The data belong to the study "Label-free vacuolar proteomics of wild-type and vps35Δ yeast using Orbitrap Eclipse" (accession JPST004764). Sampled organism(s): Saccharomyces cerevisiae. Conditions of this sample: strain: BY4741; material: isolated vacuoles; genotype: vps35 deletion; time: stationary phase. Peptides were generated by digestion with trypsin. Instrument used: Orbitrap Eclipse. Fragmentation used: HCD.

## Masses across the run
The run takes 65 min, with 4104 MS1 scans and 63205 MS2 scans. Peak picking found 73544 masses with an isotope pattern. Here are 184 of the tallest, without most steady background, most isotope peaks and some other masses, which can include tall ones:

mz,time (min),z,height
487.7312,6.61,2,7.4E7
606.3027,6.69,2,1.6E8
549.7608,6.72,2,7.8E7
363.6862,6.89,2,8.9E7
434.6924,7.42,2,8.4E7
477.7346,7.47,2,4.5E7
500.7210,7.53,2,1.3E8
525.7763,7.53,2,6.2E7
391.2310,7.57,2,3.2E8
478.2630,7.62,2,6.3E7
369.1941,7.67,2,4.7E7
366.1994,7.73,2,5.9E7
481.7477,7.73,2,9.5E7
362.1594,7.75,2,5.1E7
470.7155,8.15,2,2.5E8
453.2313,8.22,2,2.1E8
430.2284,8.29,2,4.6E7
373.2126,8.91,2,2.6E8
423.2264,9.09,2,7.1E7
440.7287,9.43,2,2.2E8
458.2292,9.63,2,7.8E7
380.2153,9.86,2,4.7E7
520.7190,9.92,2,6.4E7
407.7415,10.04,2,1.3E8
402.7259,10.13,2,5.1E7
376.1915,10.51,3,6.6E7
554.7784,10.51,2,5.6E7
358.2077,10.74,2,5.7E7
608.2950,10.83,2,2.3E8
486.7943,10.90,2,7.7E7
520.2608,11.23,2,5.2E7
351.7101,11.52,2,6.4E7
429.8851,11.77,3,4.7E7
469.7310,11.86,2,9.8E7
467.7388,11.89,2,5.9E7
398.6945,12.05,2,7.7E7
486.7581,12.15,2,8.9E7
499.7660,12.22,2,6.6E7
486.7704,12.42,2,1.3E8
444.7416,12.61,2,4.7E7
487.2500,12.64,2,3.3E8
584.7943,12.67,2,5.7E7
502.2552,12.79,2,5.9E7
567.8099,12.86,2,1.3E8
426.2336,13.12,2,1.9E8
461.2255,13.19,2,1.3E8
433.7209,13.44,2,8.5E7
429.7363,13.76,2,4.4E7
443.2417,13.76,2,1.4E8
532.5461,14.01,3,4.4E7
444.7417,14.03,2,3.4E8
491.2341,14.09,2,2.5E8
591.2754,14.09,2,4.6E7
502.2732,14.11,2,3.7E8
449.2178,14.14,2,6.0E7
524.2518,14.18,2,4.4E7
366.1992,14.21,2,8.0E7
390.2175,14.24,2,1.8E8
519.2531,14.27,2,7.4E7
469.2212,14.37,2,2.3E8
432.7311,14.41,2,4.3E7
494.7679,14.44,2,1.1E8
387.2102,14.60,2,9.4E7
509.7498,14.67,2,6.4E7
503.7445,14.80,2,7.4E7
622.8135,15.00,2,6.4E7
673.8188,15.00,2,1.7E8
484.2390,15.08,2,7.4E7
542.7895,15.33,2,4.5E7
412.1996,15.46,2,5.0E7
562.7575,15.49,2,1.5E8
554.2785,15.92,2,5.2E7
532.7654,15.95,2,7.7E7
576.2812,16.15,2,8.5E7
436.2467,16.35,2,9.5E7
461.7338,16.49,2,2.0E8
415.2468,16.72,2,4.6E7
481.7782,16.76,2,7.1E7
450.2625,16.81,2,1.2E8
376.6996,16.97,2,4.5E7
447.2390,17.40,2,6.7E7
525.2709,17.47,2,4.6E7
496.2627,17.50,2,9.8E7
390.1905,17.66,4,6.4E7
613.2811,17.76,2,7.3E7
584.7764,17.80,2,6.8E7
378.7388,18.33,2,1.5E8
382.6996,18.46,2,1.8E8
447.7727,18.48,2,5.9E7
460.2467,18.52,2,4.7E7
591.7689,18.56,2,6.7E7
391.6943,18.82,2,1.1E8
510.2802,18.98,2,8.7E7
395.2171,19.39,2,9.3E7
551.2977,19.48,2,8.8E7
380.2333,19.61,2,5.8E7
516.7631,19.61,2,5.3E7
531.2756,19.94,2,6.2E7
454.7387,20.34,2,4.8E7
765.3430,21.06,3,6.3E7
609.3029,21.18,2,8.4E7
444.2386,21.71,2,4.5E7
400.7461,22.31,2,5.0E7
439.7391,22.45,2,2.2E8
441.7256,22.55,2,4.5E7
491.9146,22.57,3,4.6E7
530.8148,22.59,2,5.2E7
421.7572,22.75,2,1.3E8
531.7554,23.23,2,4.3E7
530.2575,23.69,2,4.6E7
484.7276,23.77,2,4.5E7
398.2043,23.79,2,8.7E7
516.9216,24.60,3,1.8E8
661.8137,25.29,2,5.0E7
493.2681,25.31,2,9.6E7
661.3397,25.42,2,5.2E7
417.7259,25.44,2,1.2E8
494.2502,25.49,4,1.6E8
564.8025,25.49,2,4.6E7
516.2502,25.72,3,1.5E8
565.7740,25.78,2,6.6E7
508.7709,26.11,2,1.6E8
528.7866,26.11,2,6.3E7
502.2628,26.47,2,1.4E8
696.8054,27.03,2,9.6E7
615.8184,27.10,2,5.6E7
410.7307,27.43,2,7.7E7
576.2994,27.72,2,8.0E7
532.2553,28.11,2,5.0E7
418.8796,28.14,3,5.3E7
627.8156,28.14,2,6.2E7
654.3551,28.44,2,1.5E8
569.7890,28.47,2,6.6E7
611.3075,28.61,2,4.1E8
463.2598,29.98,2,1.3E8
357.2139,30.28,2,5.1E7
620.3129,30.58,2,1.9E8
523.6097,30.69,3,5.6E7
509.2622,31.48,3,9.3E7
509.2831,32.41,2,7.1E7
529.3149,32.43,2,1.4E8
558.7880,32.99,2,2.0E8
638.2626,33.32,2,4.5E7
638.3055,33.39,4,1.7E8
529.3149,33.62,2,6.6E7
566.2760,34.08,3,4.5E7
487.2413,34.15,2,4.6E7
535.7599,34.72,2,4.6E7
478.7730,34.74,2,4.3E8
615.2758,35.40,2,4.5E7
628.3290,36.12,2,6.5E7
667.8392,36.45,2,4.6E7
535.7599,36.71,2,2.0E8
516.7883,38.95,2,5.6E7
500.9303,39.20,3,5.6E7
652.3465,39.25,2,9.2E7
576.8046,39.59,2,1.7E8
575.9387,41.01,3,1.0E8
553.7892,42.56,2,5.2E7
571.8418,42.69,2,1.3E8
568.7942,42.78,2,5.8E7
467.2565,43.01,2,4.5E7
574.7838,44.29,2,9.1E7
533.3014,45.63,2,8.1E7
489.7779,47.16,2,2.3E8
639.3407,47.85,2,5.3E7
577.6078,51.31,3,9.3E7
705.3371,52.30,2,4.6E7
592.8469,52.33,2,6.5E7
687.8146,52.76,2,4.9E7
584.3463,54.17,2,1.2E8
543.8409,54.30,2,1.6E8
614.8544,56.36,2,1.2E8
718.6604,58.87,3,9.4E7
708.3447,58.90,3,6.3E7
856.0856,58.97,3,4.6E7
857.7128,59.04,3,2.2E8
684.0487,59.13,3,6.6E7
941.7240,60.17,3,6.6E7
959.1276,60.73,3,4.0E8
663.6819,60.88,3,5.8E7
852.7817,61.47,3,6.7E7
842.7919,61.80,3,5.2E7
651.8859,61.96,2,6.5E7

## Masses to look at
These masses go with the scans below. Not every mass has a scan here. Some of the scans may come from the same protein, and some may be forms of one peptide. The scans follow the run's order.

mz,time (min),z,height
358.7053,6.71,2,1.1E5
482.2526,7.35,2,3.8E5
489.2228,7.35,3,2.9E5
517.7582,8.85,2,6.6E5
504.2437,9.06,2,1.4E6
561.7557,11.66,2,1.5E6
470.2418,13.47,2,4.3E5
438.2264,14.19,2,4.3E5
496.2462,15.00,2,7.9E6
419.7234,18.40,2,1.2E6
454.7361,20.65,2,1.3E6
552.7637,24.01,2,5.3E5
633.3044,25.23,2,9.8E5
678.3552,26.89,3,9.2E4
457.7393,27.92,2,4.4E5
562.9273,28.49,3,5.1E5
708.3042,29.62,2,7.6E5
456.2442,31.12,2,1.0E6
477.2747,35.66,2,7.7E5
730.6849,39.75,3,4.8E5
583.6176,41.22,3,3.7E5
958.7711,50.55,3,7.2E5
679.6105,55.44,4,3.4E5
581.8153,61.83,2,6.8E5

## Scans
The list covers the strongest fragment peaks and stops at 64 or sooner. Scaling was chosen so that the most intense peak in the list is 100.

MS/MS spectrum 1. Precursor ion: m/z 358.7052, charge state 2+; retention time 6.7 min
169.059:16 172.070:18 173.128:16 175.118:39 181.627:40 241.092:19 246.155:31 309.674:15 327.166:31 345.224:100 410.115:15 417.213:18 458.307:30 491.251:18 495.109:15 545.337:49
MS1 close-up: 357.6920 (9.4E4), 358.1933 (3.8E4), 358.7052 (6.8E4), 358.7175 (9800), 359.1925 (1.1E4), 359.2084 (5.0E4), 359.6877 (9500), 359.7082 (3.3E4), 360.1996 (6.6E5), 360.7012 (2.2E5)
Annotation: 172.07 b2, 175.12 y1, 241.09 b3-H2O, 246.16 y2, 345.22 y3, 458.31 y4, 545.34 y5
Best match: GNSIVAR - 99%

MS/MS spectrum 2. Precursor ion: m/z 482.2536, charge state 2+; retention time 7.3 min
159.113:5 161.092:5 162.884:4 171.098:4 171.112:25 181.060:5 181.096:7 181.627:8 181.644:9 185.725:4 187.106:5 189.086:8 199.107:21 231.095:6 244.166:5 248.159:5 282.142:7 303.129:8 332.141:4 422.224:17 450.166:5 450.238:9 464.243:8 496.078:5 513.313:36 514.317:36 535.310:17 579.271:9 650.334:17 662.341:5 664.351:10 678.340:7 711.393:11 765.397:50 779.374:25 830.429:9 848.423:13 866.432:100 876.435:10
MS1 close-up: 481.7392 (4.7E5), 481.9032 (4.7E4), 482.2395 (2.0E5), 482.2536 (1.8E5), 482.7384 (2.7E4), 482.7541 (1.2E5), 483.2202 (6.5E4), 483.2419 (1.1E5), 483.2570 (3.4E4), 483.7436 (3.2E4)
Annotation: 161.09 internal ST-CO, 171.11 a2, 181.10 b2-H2O, 189.09 internal ST, 199.11 b2, 231.10 internal TE, 248.16 y2, 282.14 b3-H2O, 422.22 y4, 535.31 y5, 664.35 y6, 765.40 y7
Best match: PTTEISSTK - 99%

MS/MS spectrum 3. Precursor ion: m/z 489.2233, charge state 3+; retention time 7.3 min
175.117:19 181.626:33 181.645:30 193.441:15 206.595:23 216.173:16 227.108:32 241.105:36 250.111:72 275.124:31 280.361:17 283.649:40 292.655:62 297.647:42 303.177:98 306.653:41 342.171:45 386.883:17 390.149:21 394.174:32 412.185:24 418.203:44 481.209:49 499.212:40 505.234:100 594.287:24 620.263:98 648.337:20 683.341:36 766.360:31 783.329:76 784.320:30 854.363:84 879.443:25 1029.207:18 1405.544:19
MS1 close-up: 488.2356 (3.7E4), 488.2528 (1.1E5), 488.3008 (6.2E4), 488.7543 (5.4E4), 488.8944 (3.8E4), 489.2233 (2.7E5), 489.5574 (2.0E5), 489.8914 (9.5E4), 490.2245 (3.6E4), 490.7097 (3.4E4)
Annotation: 175.12 y1, 206.60 b3 2+, 241.11 b4-H2O 2+, 250.11 b4 2+, 275.12 b2, 297.65 b5-H2O 2+, 303.18 y3, 306.65 b5 2+, 342.17 b6 2+, 394.17 b3-H2O, 412.19 b3, 418.20 y4, 499.21 b4, 505.23 y5, 594.29 b5-H2O, 620.26 y6, 683.34 b6, 783.33 y7, 854.36 y8
Best match: HHHSIAYDSN[+0.9840]GAR - 99%

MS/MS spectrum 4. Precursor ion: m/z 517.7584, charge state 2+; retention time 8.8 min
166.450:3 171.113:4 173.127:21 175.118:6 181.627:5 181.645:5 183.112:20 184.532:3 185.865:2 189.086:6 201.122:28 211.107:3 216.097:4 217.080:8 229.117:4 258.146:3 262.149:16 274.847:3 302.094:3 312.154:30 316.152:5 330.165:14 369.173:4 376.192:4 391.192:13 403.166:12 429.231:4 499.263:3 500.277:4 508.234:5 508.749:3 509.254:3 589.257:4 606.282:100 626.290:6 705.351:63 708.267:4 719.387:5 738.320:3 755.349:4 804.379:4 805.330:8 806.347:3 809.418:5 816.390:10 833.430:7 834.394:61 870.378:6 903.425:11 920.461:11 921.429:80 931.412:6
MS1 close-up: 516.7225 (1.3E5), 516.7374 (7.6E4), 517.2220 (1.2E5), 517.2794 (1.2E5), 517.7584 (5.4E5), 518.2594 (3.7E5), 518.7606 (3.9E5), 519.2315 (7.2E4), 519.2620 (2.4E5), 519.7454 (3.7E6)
Annotation: 173.13 a2, 175.12 y1, 183.11 b2-H2O, 189.09 internal SE-CO, 201.12 b2, 211.11 internal EV-H2O, 216.10 internal SQ, 217.08 internal SE, 229.12 internal EV, 262.15 y2, 312.15 b3-H2O, 316.15 internal SEV, 330.17 b3, 391.19 y3, 429.23 b4, 508.75 p-H2O 2+, 509.25 p-H2O 2+ isotope, 589.26 y5-NH3, 606.28 y5, 705.35 y6, 755.35 b7-H2O, 834.39 y7, 921.43 y8
Best match: LSEVSQESR - 99%

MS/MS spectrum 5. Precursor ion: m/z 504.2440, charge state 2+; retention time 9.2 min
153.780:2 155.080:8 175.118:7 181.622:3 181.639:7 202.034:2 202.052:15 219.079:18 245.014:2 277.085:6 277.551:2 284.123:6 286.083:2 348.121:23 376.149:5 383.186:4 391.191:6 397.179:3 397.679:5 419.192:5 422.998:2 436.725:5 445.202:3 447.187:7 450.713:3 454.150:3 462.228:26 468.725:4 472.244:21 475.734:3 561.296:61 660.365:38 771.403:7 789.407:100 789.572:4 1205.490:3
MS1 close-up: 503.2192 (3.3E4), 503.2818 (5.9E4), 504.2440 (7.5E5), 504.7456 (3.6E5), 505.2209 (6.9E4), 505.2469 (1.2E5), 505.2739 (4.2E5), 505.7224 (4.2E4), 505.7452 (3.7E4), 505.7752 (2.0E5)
Annotation: 155.08 b2-CH4SO, 175.12 y1, 219.08 b2, 277.09 internal M[+15.9949]E, 284.12 b3-CH4SO, 348.12 b3, 376.15 internal M[+15.9949]EV, 391.19 y3, 419.19 a4, 436.73 y8-CH4SO 2+, 445.20 y4-NH3, 447.19 b4, 462.23 y4, 468.73 y8 2+, 472.24 p-CH4SO 2+, 561.30 y5, 660.37 y6, 771.40 y7-H2O, 789.41 y7
Best match: AM[+15.9949]EVVASER - 99%

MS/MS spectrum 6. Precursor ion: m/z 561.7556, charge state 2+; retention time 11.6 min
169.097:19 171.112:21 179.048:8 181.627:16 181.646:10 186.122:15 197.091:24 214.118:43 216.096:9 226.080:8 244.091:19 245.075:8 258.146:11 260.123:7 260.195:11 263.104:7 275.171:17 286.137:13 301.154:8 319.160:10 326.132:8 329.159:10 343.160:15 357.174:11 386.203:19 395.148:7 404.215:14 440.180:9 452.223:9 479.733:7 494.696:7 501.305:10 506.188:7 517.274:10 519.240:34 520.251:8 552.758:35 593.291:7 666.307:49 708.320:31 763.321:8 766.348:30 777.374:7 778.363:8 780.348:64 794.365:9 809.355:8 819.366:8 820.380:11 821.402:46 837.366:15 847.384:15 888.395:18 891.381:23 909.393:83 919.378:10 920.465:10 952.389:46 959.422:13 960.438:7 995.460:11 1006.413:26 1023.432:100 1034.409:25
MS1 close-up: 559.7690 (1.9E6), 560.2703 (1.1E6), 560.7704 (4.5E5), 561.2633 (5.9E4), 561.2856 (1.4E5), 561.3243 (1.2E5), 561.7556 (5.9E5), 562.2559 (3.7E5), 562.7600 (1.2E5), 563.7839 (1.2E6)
Annotation: 186.12 a2, 197.09 b2-NH3, 214.12 b2, 216.10 internal NE-CO, 226.08 internal NE-H2O, 244.09 internal NE, 245.08 internal DE, 258.15 y2-NH3, 260.12 y4 2+, 275.17 y2, 326.13 b3-NH3, 343.16 b3, 386.20 y3-H2O, 404.22 y3, 440.18 b4-NH3, 506.19 internal ENFD, 519.24 y4, 666.31 y5, 763.32 y6-NH3, 780.35 y6, 891.38 y7-H2O, 909.39 y7, 1006.41 y8-NH3, 1023.43 y8
Best match: VNENFDEQK - 99%

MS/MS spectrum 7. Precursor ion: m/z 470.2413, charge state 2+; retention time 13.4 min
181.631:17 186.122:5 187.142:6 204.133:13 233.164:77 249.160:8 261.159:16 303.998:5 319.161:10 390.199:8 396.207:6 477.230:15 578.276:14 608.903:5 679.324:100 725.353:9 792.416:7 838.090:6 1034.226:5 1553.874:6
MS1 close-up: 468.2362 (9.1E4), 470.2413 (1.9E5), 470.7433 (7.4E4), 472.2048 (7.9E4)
Annotation: 186.12 y2-H2O, 204.13 y2, 233.16 a2, 261.16 b2, 319.16 y3, 390.20 y4, 477.23 y5, 578.28 y6, 679.32 y7, 792.42 y8
Best match: FITTSADGK - 99%

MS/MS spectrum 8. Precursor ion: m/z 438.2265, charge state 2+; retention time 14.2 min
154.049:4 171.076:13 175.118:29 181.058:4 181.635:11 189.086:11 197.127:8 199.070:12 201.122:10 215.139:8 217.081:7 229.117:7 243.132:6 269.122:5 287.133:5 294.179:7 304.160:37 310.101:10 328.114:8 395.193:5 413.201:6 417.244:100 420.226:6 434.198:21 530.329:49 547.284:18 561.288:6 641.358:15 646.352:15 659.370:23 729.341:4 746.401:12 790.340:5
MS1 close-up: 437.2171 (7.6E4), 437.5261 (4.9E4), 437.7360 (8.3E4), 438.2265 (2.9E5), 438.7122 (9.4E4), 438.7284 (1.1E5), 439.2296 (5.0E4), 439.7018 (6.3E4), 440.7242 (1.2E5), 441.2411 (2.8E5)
Annotation: 175.12 y1, 189.09 a2, 199.07 b2-H2O, 215.14 internal EI-CO, 217.08 b2, 243.13 internal EI, 287.13 y2-NH3, 304.16 y2, 328.11 b3-H2O, 417.24 y3, 530.33 y4, 641.36 y5-H2O, 659.37 y5, 746.40 y6
Best match: ESEILER - 99%

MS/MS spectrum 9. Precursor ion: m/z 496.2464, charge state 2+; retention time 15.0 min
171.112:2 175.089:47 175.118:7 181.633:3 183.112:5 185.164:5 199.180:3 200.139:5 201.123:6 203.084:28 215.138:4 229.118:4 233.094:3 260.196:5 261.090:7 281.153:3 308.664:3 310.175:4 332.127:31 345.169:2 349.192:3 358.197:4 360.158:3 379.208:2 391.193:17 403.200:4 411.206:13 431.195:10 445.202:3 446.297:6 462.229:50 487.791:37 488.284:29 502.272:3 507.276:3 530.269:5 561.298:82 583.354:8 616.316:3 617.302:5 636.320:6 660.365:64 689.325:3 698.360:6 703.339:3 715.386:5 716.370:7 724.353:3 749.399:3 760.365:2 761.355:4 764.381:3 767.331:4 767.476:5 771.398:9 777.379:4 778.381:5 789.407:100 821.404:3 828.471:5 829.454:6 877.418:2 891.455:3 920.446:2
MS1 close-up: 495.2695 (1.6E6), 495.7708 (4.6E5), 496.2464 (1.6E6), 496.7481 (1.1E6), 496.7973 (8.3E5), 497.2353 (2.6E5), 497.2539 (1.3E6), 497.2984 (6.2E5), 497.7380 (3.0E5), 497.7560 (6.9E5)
Against scan 5, this peptide measures about 16.00 Da lighter. The peaks in common include scan 5's y1, y3, y4, y5, y6 and y7. Shifted by that mass: scan 5's b2 to 203.08, b3 to 332.13, b4 to 431.20.
Annotation: 171.11 internal VA, 175.09 a2, 175.12 y1, 201.12 internal EV-CO, 203.08 b2, 229.12 internal EV, 233.09 internal ME-CO, 261.09 internal ME, 281.15 y5 2+, 332.13 b3, 360.16 internal MEV, 391.19 y3, 403.20 a4, 431.20 b4, 445.20 y4-NH3, 462.23 y4, 561.30 y5, 660.37 y6, 771.40 y7-H2O, 789.41 y7, 920.45 y8
Best match: AMEVVASER - 99%

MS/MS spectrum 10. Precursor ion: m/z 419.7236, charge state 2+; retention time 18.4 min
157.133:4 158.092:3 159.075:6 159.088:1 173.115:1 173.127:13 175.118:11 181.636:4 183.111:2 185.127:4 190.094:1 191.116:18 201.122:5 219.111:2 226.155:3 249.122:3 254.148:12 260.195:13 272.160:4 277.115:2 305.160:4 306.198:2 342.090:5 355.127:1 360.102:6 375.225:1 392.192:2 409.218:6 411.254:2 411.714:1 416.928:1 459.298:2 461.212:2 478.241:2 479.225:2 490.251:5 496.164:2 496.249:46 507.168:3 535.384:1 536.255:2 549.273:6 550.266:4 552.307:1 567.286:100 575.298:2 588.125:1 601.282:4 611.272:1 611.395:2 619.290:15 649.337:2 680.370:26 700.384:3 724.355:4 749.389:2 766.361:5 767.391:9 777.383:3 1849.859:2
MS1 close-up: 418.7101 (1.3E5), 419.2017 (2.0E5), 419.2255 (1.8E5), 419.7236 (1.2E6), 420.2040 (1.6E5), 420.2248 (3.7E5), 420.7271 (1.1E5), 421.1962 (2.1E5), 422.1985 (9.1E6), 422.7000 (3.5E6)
Annotation: 157.13 internal IA-CO, 158.09 y1-NH3, 159.08 b2, 173.13 internal SI-CO, 175.12 y1, 183.11 internal SI-H2O, 185.13 internal IA, 201.12 internal SI, 254.15 b3-H2O, 272.16 b3, 305.16 y2-NH3, 392.19 y3-NH3, 409.22 y3, 478.24 y4-H2O, 479.23 y4-NH3, 496.25 y4, 549.27 y5-H2O, 550.27 y5-NH3, 567.29 y5, 680.37 y6, 749.39 y7-H2O
Best match: ASIASSFR - 99%
Likely co-fragmented peptide: AFEDDIK, 2+, precursor 419.20. Ions: 219.11 b2, 260.20 y2, 375.23 y3, 490.25 y4, 619.29 y5, 766.36 y6

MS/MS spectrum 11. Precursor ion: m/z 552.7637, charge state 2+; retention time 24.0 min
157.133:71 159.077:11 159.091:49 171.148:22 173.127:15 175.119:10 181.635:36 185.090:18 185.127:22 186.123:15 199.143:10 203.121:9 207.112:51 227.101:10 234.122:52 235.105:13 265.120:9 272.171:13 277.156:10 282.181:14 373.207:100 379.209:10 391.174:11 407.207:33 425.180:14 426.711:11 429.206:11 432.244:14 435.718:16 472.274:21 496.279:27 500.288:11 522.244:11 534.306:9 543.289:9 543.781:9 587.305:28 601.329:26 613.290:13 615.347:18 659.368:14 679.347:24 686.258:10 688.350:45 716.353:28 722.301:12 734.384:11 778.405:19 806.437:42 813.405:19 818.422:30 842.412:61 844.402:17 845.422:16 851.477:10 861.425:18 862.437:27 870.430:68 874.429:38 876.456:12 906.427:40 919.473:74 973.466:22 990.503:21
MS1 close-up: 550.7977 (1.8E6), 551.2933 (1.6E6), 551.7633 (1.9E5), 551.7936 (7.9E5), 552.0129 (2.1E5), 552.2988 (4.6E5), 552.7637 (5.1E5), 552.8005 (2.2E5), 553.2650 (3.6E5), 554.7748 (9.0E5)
Annotation: 159.09 imm W, 373.21 y3, 429.21 y7-NH3 2+, 472.27 y4, 587.31 y5, 688.35 y6, 874.43 y7
Best match: ETWTDVPEK - 99%

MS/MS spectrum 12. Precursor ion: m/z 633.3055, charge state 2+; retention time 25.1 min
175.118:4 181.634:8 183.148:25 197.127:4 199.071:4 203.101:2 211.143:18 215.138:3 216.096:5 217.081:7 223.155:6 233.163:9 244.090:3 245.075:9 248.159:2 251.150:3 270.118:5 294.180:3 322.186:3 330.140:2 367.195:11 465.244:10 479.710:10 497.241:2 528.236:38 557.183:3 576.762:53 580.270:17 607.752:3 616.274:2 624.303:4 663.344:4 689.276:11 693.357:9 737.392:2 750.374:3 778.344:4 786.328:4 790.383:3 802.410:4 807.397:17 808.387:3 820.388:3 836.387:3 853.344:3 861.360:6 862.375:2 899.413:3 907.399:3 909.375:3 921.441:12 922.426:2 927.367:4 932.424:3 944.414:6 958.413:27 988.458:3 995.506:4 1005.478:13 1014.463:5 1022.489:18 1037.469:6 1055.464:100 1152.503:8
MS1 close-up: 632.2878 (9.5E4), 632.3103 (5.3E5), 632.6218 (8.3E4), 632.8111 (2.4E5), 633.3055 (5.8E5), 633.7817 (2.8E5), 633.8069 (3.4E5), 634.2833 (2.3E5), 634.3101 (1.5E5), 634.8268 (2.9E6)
Annotation: 183.15 a2, 211.14 b2, 217.08 internal ED-CO, 245.08 internal ED, 367.20 y3, 479.71 y8 2+, 528.24 y9 2+, 576.76 y10 2+, 624.30 p-H2O 2+, 689.28 internal PPSYED, 861.36 y7, 899.41 b8, 958.41 y8, 1055.46 y9
Best match: LPPPSYEDYGK - 99%

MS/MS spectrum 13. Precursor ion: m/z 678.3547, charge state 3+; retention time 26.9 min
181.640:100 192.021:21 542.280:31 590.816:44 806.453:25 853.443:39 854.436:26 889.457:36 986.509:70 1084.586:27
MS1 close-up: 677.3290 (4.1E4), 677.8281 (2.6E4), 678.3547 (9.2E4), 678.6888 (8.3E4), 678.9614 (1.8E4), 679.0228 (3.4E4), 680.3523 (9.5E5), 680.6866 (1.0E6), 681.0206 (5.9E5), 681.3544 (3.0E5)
Annotation: 542.28 y10 2+, 590.82 y11 2+, 853.44 b9, 889.46 y8, 986.51 y9
Best match: APTAAELQAPPPPPSSTK[+58.0055]SK - 30%

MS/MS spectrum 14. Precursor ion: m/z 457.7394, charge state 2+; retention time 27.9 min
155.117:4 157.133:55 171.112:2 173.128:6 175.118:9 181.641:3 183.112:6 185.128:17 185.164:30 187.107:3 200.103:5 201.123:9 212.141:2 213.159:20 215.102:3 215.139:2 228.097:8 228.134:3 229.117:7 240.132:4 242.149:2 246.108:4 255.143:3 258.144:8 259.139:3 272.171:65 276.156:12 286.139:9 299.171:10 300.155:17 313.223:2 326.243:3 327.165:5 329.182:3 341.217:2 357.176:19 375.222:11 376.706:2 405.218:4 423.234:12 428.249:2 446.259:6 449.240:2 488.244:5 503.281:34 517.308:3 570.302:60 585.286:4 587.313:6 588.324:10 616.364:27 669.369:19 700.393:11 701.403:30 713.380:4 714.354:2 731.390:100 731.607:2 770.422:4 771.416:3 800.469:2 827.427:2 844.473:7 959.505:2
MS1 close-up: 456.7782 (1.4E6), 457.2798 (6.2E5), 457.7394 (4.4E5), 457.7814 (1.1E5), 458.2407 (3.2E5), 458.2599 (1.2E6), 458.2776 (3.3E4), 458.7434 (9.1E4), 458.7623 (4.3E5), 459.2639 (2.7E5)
Annotation: 175.12 y1, 228.10 b3-H2O, 246.11 b3, 259.14 y2-NH3, 327.17 b4-H2O, 376.71 y6-H2O 2+, 423.23 y3, 570.30 y4, 669.37 y5, 770.42 y6
Best match: SGTVFFTR - 99%

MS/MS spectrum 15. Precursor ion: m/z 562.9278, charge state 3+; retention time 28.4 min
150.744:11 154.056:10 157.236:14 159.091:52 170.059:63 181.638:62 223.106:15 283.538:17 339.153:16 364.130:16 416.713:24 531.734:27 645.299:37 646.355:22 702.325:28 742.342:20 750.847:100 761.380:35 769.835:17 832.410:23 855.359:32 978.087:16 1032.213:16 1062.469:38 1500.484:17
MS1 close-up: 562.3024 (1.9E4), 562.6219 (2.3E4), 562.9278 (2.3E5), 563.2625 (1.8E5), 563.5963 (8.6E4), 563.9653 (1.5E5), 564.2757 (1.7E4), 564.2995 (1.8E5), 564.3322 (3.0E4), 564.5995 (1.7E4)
Annotation: 159.09 imm W, 416.71 y7 2+, 531.73 y9 2+, 645.30 y11 2+, 646.36 y5, 702.33 y12 2+, 742.34 y13-NH3 2+, 750.85 y13 2+, 761.38 y6, 832.41 y7, 855.36 b7, 1062.47 y9
Best match: WPNNLDDADEVRDK - 99%

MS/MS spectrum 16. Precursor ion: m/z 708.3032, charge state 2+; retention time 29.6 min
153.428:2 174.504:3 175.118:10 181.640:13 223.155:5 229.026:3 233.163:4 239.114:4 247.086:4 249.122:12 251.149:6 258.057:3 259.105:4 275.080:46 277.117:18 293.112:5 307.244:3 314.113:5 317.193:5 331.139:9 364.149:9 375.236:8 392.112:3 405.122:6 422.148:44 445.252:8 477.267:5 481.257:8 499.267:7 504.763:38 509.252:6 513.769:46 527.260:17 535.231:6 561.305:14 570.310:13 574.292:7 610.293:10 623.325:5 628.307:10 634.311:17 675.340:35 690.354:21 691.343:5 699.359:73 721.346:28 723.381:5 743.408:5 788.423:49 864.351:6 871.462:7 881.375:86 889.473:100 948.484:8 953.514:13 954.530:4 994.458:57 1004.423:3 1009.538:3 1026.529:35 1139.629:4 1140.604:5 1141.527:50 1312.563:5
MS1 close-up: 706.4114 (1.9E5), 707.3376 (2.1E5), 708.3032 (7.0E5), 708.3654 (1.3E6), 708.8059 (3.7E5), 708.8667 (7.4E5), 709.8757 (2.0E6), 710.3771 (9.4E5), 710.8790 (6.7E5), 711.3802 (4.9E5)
Annotation: 175.12 y1, 247.09 a2, 275.08 b2, 375.24 y3, 405.12 b3-NH3, 422.15 b3, 535.23 b4, 634.31 y6, 721.35 y7, 864.35 y8-NH3, 881.38 y8, 994.46 y9, 1141.53 y10
Best match: NC[+57.0215]FIC[+57.0215]SGSDSLR - 99%
Likely co-fragmented peptide: EFLHTITEQAAR, 2+, precursor 708.37. Ions: 277.12 b2, 317.19 y3, 445.25 y4, 527.26 b4, 574.29 y5, 628.31 b5, 675.34 y6, 788.42 y7, 889.47 y8, 1026.53 y9

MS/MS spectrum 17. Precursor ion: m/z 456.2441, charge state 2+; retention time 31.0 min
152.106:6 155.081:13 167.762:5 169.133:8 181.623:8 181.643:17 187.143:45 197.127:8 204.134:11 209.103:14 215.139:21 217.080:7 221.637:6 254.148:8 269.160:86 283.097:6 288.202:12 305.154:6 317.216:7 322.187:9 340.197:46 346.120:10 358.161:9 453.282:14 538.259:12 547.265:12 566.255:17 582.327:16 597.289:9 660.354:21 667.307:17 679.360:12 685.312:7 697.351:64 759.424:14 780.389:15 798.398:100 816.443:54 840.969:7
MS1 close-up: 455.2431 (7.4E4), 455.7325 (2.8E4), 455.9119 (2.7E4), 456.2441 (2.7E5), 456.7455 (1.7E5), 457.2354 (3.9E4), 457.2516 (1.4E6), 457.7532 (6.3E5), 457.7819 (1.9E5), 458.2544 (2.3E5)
Annotation: 187.14 a2, 197.13 b2-H2O, 209.10 internal AH, 215.14 b2, 217.08 internal TD, 269.16 y2, 322.19 y3-H2O, 340.20 y3, 358.16 internal DEI, 453.28 y4, 582.33 y5, 697.35 y6, 780.39 b7, 798.40 y7
Best match: ITDEIAHL - 99%

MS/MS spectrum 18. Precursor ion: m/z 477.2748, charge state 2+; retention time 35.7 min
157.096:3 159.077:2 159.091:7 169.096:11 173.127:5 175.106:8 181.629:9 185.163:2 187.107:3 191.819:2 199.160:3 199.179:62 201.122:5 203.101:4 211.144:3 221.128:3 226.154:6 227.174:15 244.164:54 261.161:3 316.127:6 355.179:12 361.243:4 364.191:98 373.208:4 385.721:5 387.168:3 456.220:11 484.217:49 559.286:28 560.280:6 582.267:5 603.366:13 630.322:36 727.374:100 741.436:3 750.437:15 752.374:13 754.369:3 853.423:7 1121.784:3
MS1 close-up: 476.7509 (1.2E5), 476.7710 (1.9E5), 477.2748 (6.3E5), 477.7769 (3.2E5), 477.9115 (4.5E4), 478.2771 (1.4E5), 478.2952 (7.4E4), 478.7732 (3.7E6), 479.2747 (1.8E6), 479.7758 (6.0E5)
Annotation: 159.09 imm W, 169.10 internal PA, 199.18 a2, 211.14 internal LP, 226.15 y2-H2O, 227.17 b2, 244.16 y2, 316.13 internal WE, 364.19 y6 2+, 373.21 y3, 484.22 internal PAWE, 559.29 y4, 630.32 y5, 727.37 y6
Best match: LLPAWEPK - 99%

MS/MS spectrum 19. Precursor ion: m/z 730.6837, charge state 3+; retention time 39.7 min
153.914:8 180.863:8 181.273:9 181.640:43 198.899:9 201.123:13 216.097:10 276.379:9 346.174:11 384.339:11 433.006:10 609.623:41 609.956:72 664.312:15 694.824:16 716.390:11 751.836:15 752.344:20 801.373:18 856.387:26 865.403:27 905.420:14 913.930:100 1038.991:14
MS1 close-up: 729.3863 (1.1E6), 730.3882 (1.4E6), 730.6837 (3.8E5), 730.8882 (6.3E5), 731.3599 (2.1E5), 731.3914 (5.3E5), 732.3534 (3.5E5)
Annotation: 201.12 b2, 346.17 b3-H2O, 609.62 y16 3+, 609.96 y16 3+ isotope, 694.82 y11 2+, 751.84 y12 2+, 752.34 y12 2+ isotope, 801.37 y13 2+, 856.39 y15-H2O 2+, 865.40 y15 2+, 905.42 y16-NH3 2+, 913.93 y16 2+, 1038.99 y18 2+
Best match: LSYPGAVNLDNIDDENERR - 90%

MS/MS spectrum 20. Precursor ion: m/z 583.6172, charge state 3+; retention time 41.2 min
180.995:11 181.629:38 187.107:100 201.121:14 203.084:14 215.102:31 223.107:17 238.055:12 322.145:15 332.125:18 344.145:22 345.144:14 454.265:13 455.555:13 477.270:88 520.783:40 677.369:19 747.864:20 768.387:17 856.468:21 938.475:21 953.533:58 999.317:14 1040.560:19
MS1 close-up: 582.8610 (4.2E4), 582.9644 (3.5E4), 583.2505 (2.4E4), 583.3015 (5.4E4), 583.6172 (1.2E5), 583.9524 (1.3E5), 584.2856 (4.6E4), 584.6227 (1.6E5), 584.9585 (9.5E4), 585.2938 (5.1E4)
Annotation: 187.11 a2, 203.08 internal MA, 215.10 b2, 332.13 internal EMA, 344.15 b3, 477.27 y8 2+, 520.78 y9 2+, 856.47 y7, 953.53 y8, 1040.56 y9
Best match: DVEMAYSPGQHIFVR - 90%

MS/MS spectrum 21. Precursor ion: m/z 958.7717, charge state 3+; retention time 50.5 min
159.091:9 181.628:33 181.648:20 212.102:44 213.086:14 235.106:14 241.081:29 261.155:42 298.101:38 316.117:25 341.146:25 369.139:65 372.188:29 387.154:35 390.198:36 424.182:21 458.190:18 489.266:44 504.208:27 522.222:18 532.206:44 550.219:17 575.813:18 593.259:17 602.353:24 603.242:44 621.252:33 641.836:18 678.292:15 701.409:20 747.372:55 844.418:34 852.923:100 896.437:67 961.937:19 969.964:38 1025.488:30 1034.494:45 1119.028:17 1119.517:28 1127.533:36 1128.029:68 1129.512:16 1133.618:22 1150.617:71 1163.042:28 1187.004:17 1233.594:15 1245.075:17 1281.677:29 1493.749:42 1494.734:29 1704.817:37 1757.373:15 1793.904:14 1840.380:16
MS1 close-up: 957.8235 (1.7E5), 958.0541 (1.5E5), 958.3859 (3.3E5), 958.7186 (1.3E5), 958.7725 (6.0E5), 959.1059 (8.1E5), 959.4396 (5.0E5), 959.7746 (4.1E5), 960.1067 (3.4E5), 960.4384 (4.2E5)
Annotation: 159.09 imm W, 212.10 internal PN, 213.09 internal PD, 235.11 internal AY, 241.08 b2-H2O, 261.16 y2, 298.10 b3-H2O, 316.12 b3, 369.14 b4-H2O, 372.19 y3-H2O, 387.15 b4, 390.20 y3, 424.18 internal PNPD, 489.27 y4, 522.22 a5, 532.21 b5-H2O, 550.22 b5, 575.81 y10 2+, 593.26 a6, 602.35 y5, 603.24 b6-H2O, 621.25 b6, 701.41 y6, 747.37 y13 2+, 844.42 y15-NH3 2+, 852.92 y15 2+, 896.44 y16 2+, 969.96 y17 2+, 1025.49 y18-H2O 2+, 1034.49 y18 2+, 1119.03 y19-NH3 2+, 1127.53 y19 2+, 1128.03 y19 2+ isotope, 1150.62 y10, 1163.04 y20 2+, 1281.68 y11, 1493.75 y13, 1704.82 y15
Best match: EEGAYAWEFSPNPDMPNHTVIVENK - 99%

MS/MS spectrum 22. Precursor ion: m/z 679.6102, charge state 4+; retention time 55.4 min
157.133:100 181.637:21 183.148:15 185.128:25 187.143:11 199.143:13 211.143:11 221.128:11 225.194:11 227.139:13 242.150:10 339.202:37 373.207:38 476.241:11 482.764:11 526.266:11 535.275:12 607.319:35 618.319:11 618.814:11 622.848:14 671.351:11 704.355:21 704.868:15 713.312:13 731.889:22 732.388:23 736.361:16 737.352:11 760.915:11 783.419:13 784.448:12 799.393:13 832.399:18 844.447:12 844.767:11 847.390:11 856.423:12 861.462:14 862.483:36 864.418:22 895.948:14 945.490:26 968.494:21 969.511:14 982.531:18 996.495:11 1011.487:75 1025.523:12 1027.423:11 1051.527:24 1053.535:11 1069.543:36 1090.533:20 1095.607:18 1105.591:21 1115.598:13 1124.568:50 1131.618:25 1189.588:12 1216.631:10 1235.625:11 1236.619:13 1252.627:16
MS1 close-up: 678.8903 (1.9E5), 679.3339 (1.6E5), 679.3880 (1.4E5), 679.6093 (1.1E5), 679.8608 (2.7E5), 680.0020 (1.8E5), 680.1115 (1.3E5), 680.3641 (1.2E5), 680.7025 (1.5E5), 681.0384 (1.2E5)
Annotation: 157.13 a2, 185.13 b2, 339.20 internal PLQ, 373.21 y3, 607.32 y5, 618.81 b12-NH3 2+, 731.89 y12 2+, 732.39 y12 2+ isotope, 736.36 y6, 847.39 y7-NH3, 864.42 y7, 996.50 y17-H2O 2+, 1011.49 y8, 1124.57 y9, 1252.63 y10
Best match: AITGIIHNFGQTPLQIFQEPHPEK - 90%

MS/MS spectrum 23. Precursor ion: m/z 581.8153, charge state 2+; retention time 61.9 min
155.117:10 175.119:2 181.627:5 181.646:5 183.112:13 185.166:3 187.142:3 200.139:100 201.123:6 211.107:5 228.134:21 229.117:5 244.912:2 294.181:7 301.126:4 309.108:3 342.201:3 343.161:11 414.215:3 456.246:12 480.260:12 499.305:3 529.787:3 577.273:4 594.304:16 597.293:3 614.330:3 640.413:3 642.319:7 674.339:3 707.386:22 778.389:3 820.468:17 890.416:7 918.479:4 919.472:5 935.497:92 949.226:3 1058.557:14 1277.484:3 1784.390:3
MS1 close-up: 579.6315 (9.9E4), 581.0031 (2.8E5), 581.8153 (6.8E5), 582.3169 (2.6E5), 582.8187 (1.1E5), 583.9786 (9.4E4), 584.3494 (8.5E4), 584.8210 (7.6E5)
Annotation: 200.14 a2, 201.12 internal ID-CO, 211.11 b2-NH3, 228.13 b2, 229.12 internal ID, 294.18 y2, 342.20 internal IDI, 343.16 b3, 414.22 internal LNW, 456.25 b4, 480.26 y3, 577.27 y4-NH3, 594.30 y4, 707.39 y5, 820.47 y6, 918.48 y7-NH3, 935.50 y7
Best match: NIDILNWFK - 99%

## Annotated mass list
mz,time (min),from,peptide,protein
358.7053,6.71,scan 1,GNSIVAR,BPH1
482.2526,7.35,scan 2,PTTEISSTK,BPH1
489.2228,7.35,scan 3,HHHSIAYDSN[+0.9840]GAR,EAR1
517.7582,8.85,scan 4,LSEVSQESR,BPH1
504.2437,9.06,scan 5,AM[+15.9949]EVVASER,LSP1
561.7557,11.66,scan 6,VNENFDEQK,YPR127W
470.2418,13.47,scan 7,FITTSADGK,VID27
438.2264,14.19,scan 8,ESEILER,VID27 (or a close relative)
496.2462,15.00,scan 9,AMEVVASER,LSP1
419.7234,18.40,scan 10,ASIASSFR,LSP1
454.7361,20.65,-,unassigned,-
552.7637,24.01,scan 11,ETWTDVPEK,VID27
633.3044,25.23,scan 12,LPPPSYEDYGK,EAR1
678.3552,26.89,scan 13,APTAAELQAPPPPPSSTK[+58.0055]SK (only a guess),"LSP1, if the peptide is right"
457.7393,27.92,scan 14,SGTVFFTR,EAR1
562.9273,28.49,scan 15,WPNNLDDADEVRDK,EAR1
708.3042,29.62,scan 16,NC[+57.0215]FIC[+57.0215]SGSDSLR,FRE7
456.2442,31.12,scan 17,ITDEIAHL,LSP1
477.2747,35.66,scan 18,LLPAWEPK,BPH1
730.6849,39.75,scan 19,LSYPGAVNLDNIDDENERR,BPH1
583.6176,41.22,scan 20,DVEMAYSPGQHIFVR,FRE7
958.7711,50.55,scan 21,EEGAYAWEFSPNPDMPNHTVIVENK,EAR1
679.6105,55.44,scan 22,AITGIIHNFGQTPLQIFQEPHPEK,BPH1
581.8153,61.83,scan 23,NIDILNWFK,BPH1

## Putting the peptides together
- Scans 1, 2, 4, 18, 19, 22 and 23: 7 peptides of Beige protein homolog 1 (BPH1, P25356). These scans cover residues 399-407, 505-513, 1302-1309, 1417-1425, 1522-1528 and 1797-1839 of its 2167 residues.
- Scans 3, 12, 14, 15 and 21: 5 peptides of Protein EAR1 (EAR1, Q03212). These scans cover residues 115-128, 187-211, 280-292, 325-332 and 395-405 of its 550 residues.
- Scans 5, 9, 10 and 17: 3 peptides of Sphingolipid long chain base-responsive protein LSP1 (LSP1, Q12230). These scans cover residues 36-43, 71-79 and 149-156 of its 341 residues. Scan 13 may belong here too.
- Scans 7, 8 and 11: 3 peptides of Vacuolar import and degradation protein 27 (VID27, P40157). These scans cover residues 213-219, 340-348 and 611-619 of its 782 residues. 1 of the peptides could also come from a close relative.
- Scans 16 and 20: 2 peptides of Ferric/cupric reductase transmembrane component 7 (FRE7, Q12333). These scans cover residues 345-359 and 577-588 of its 620 residues.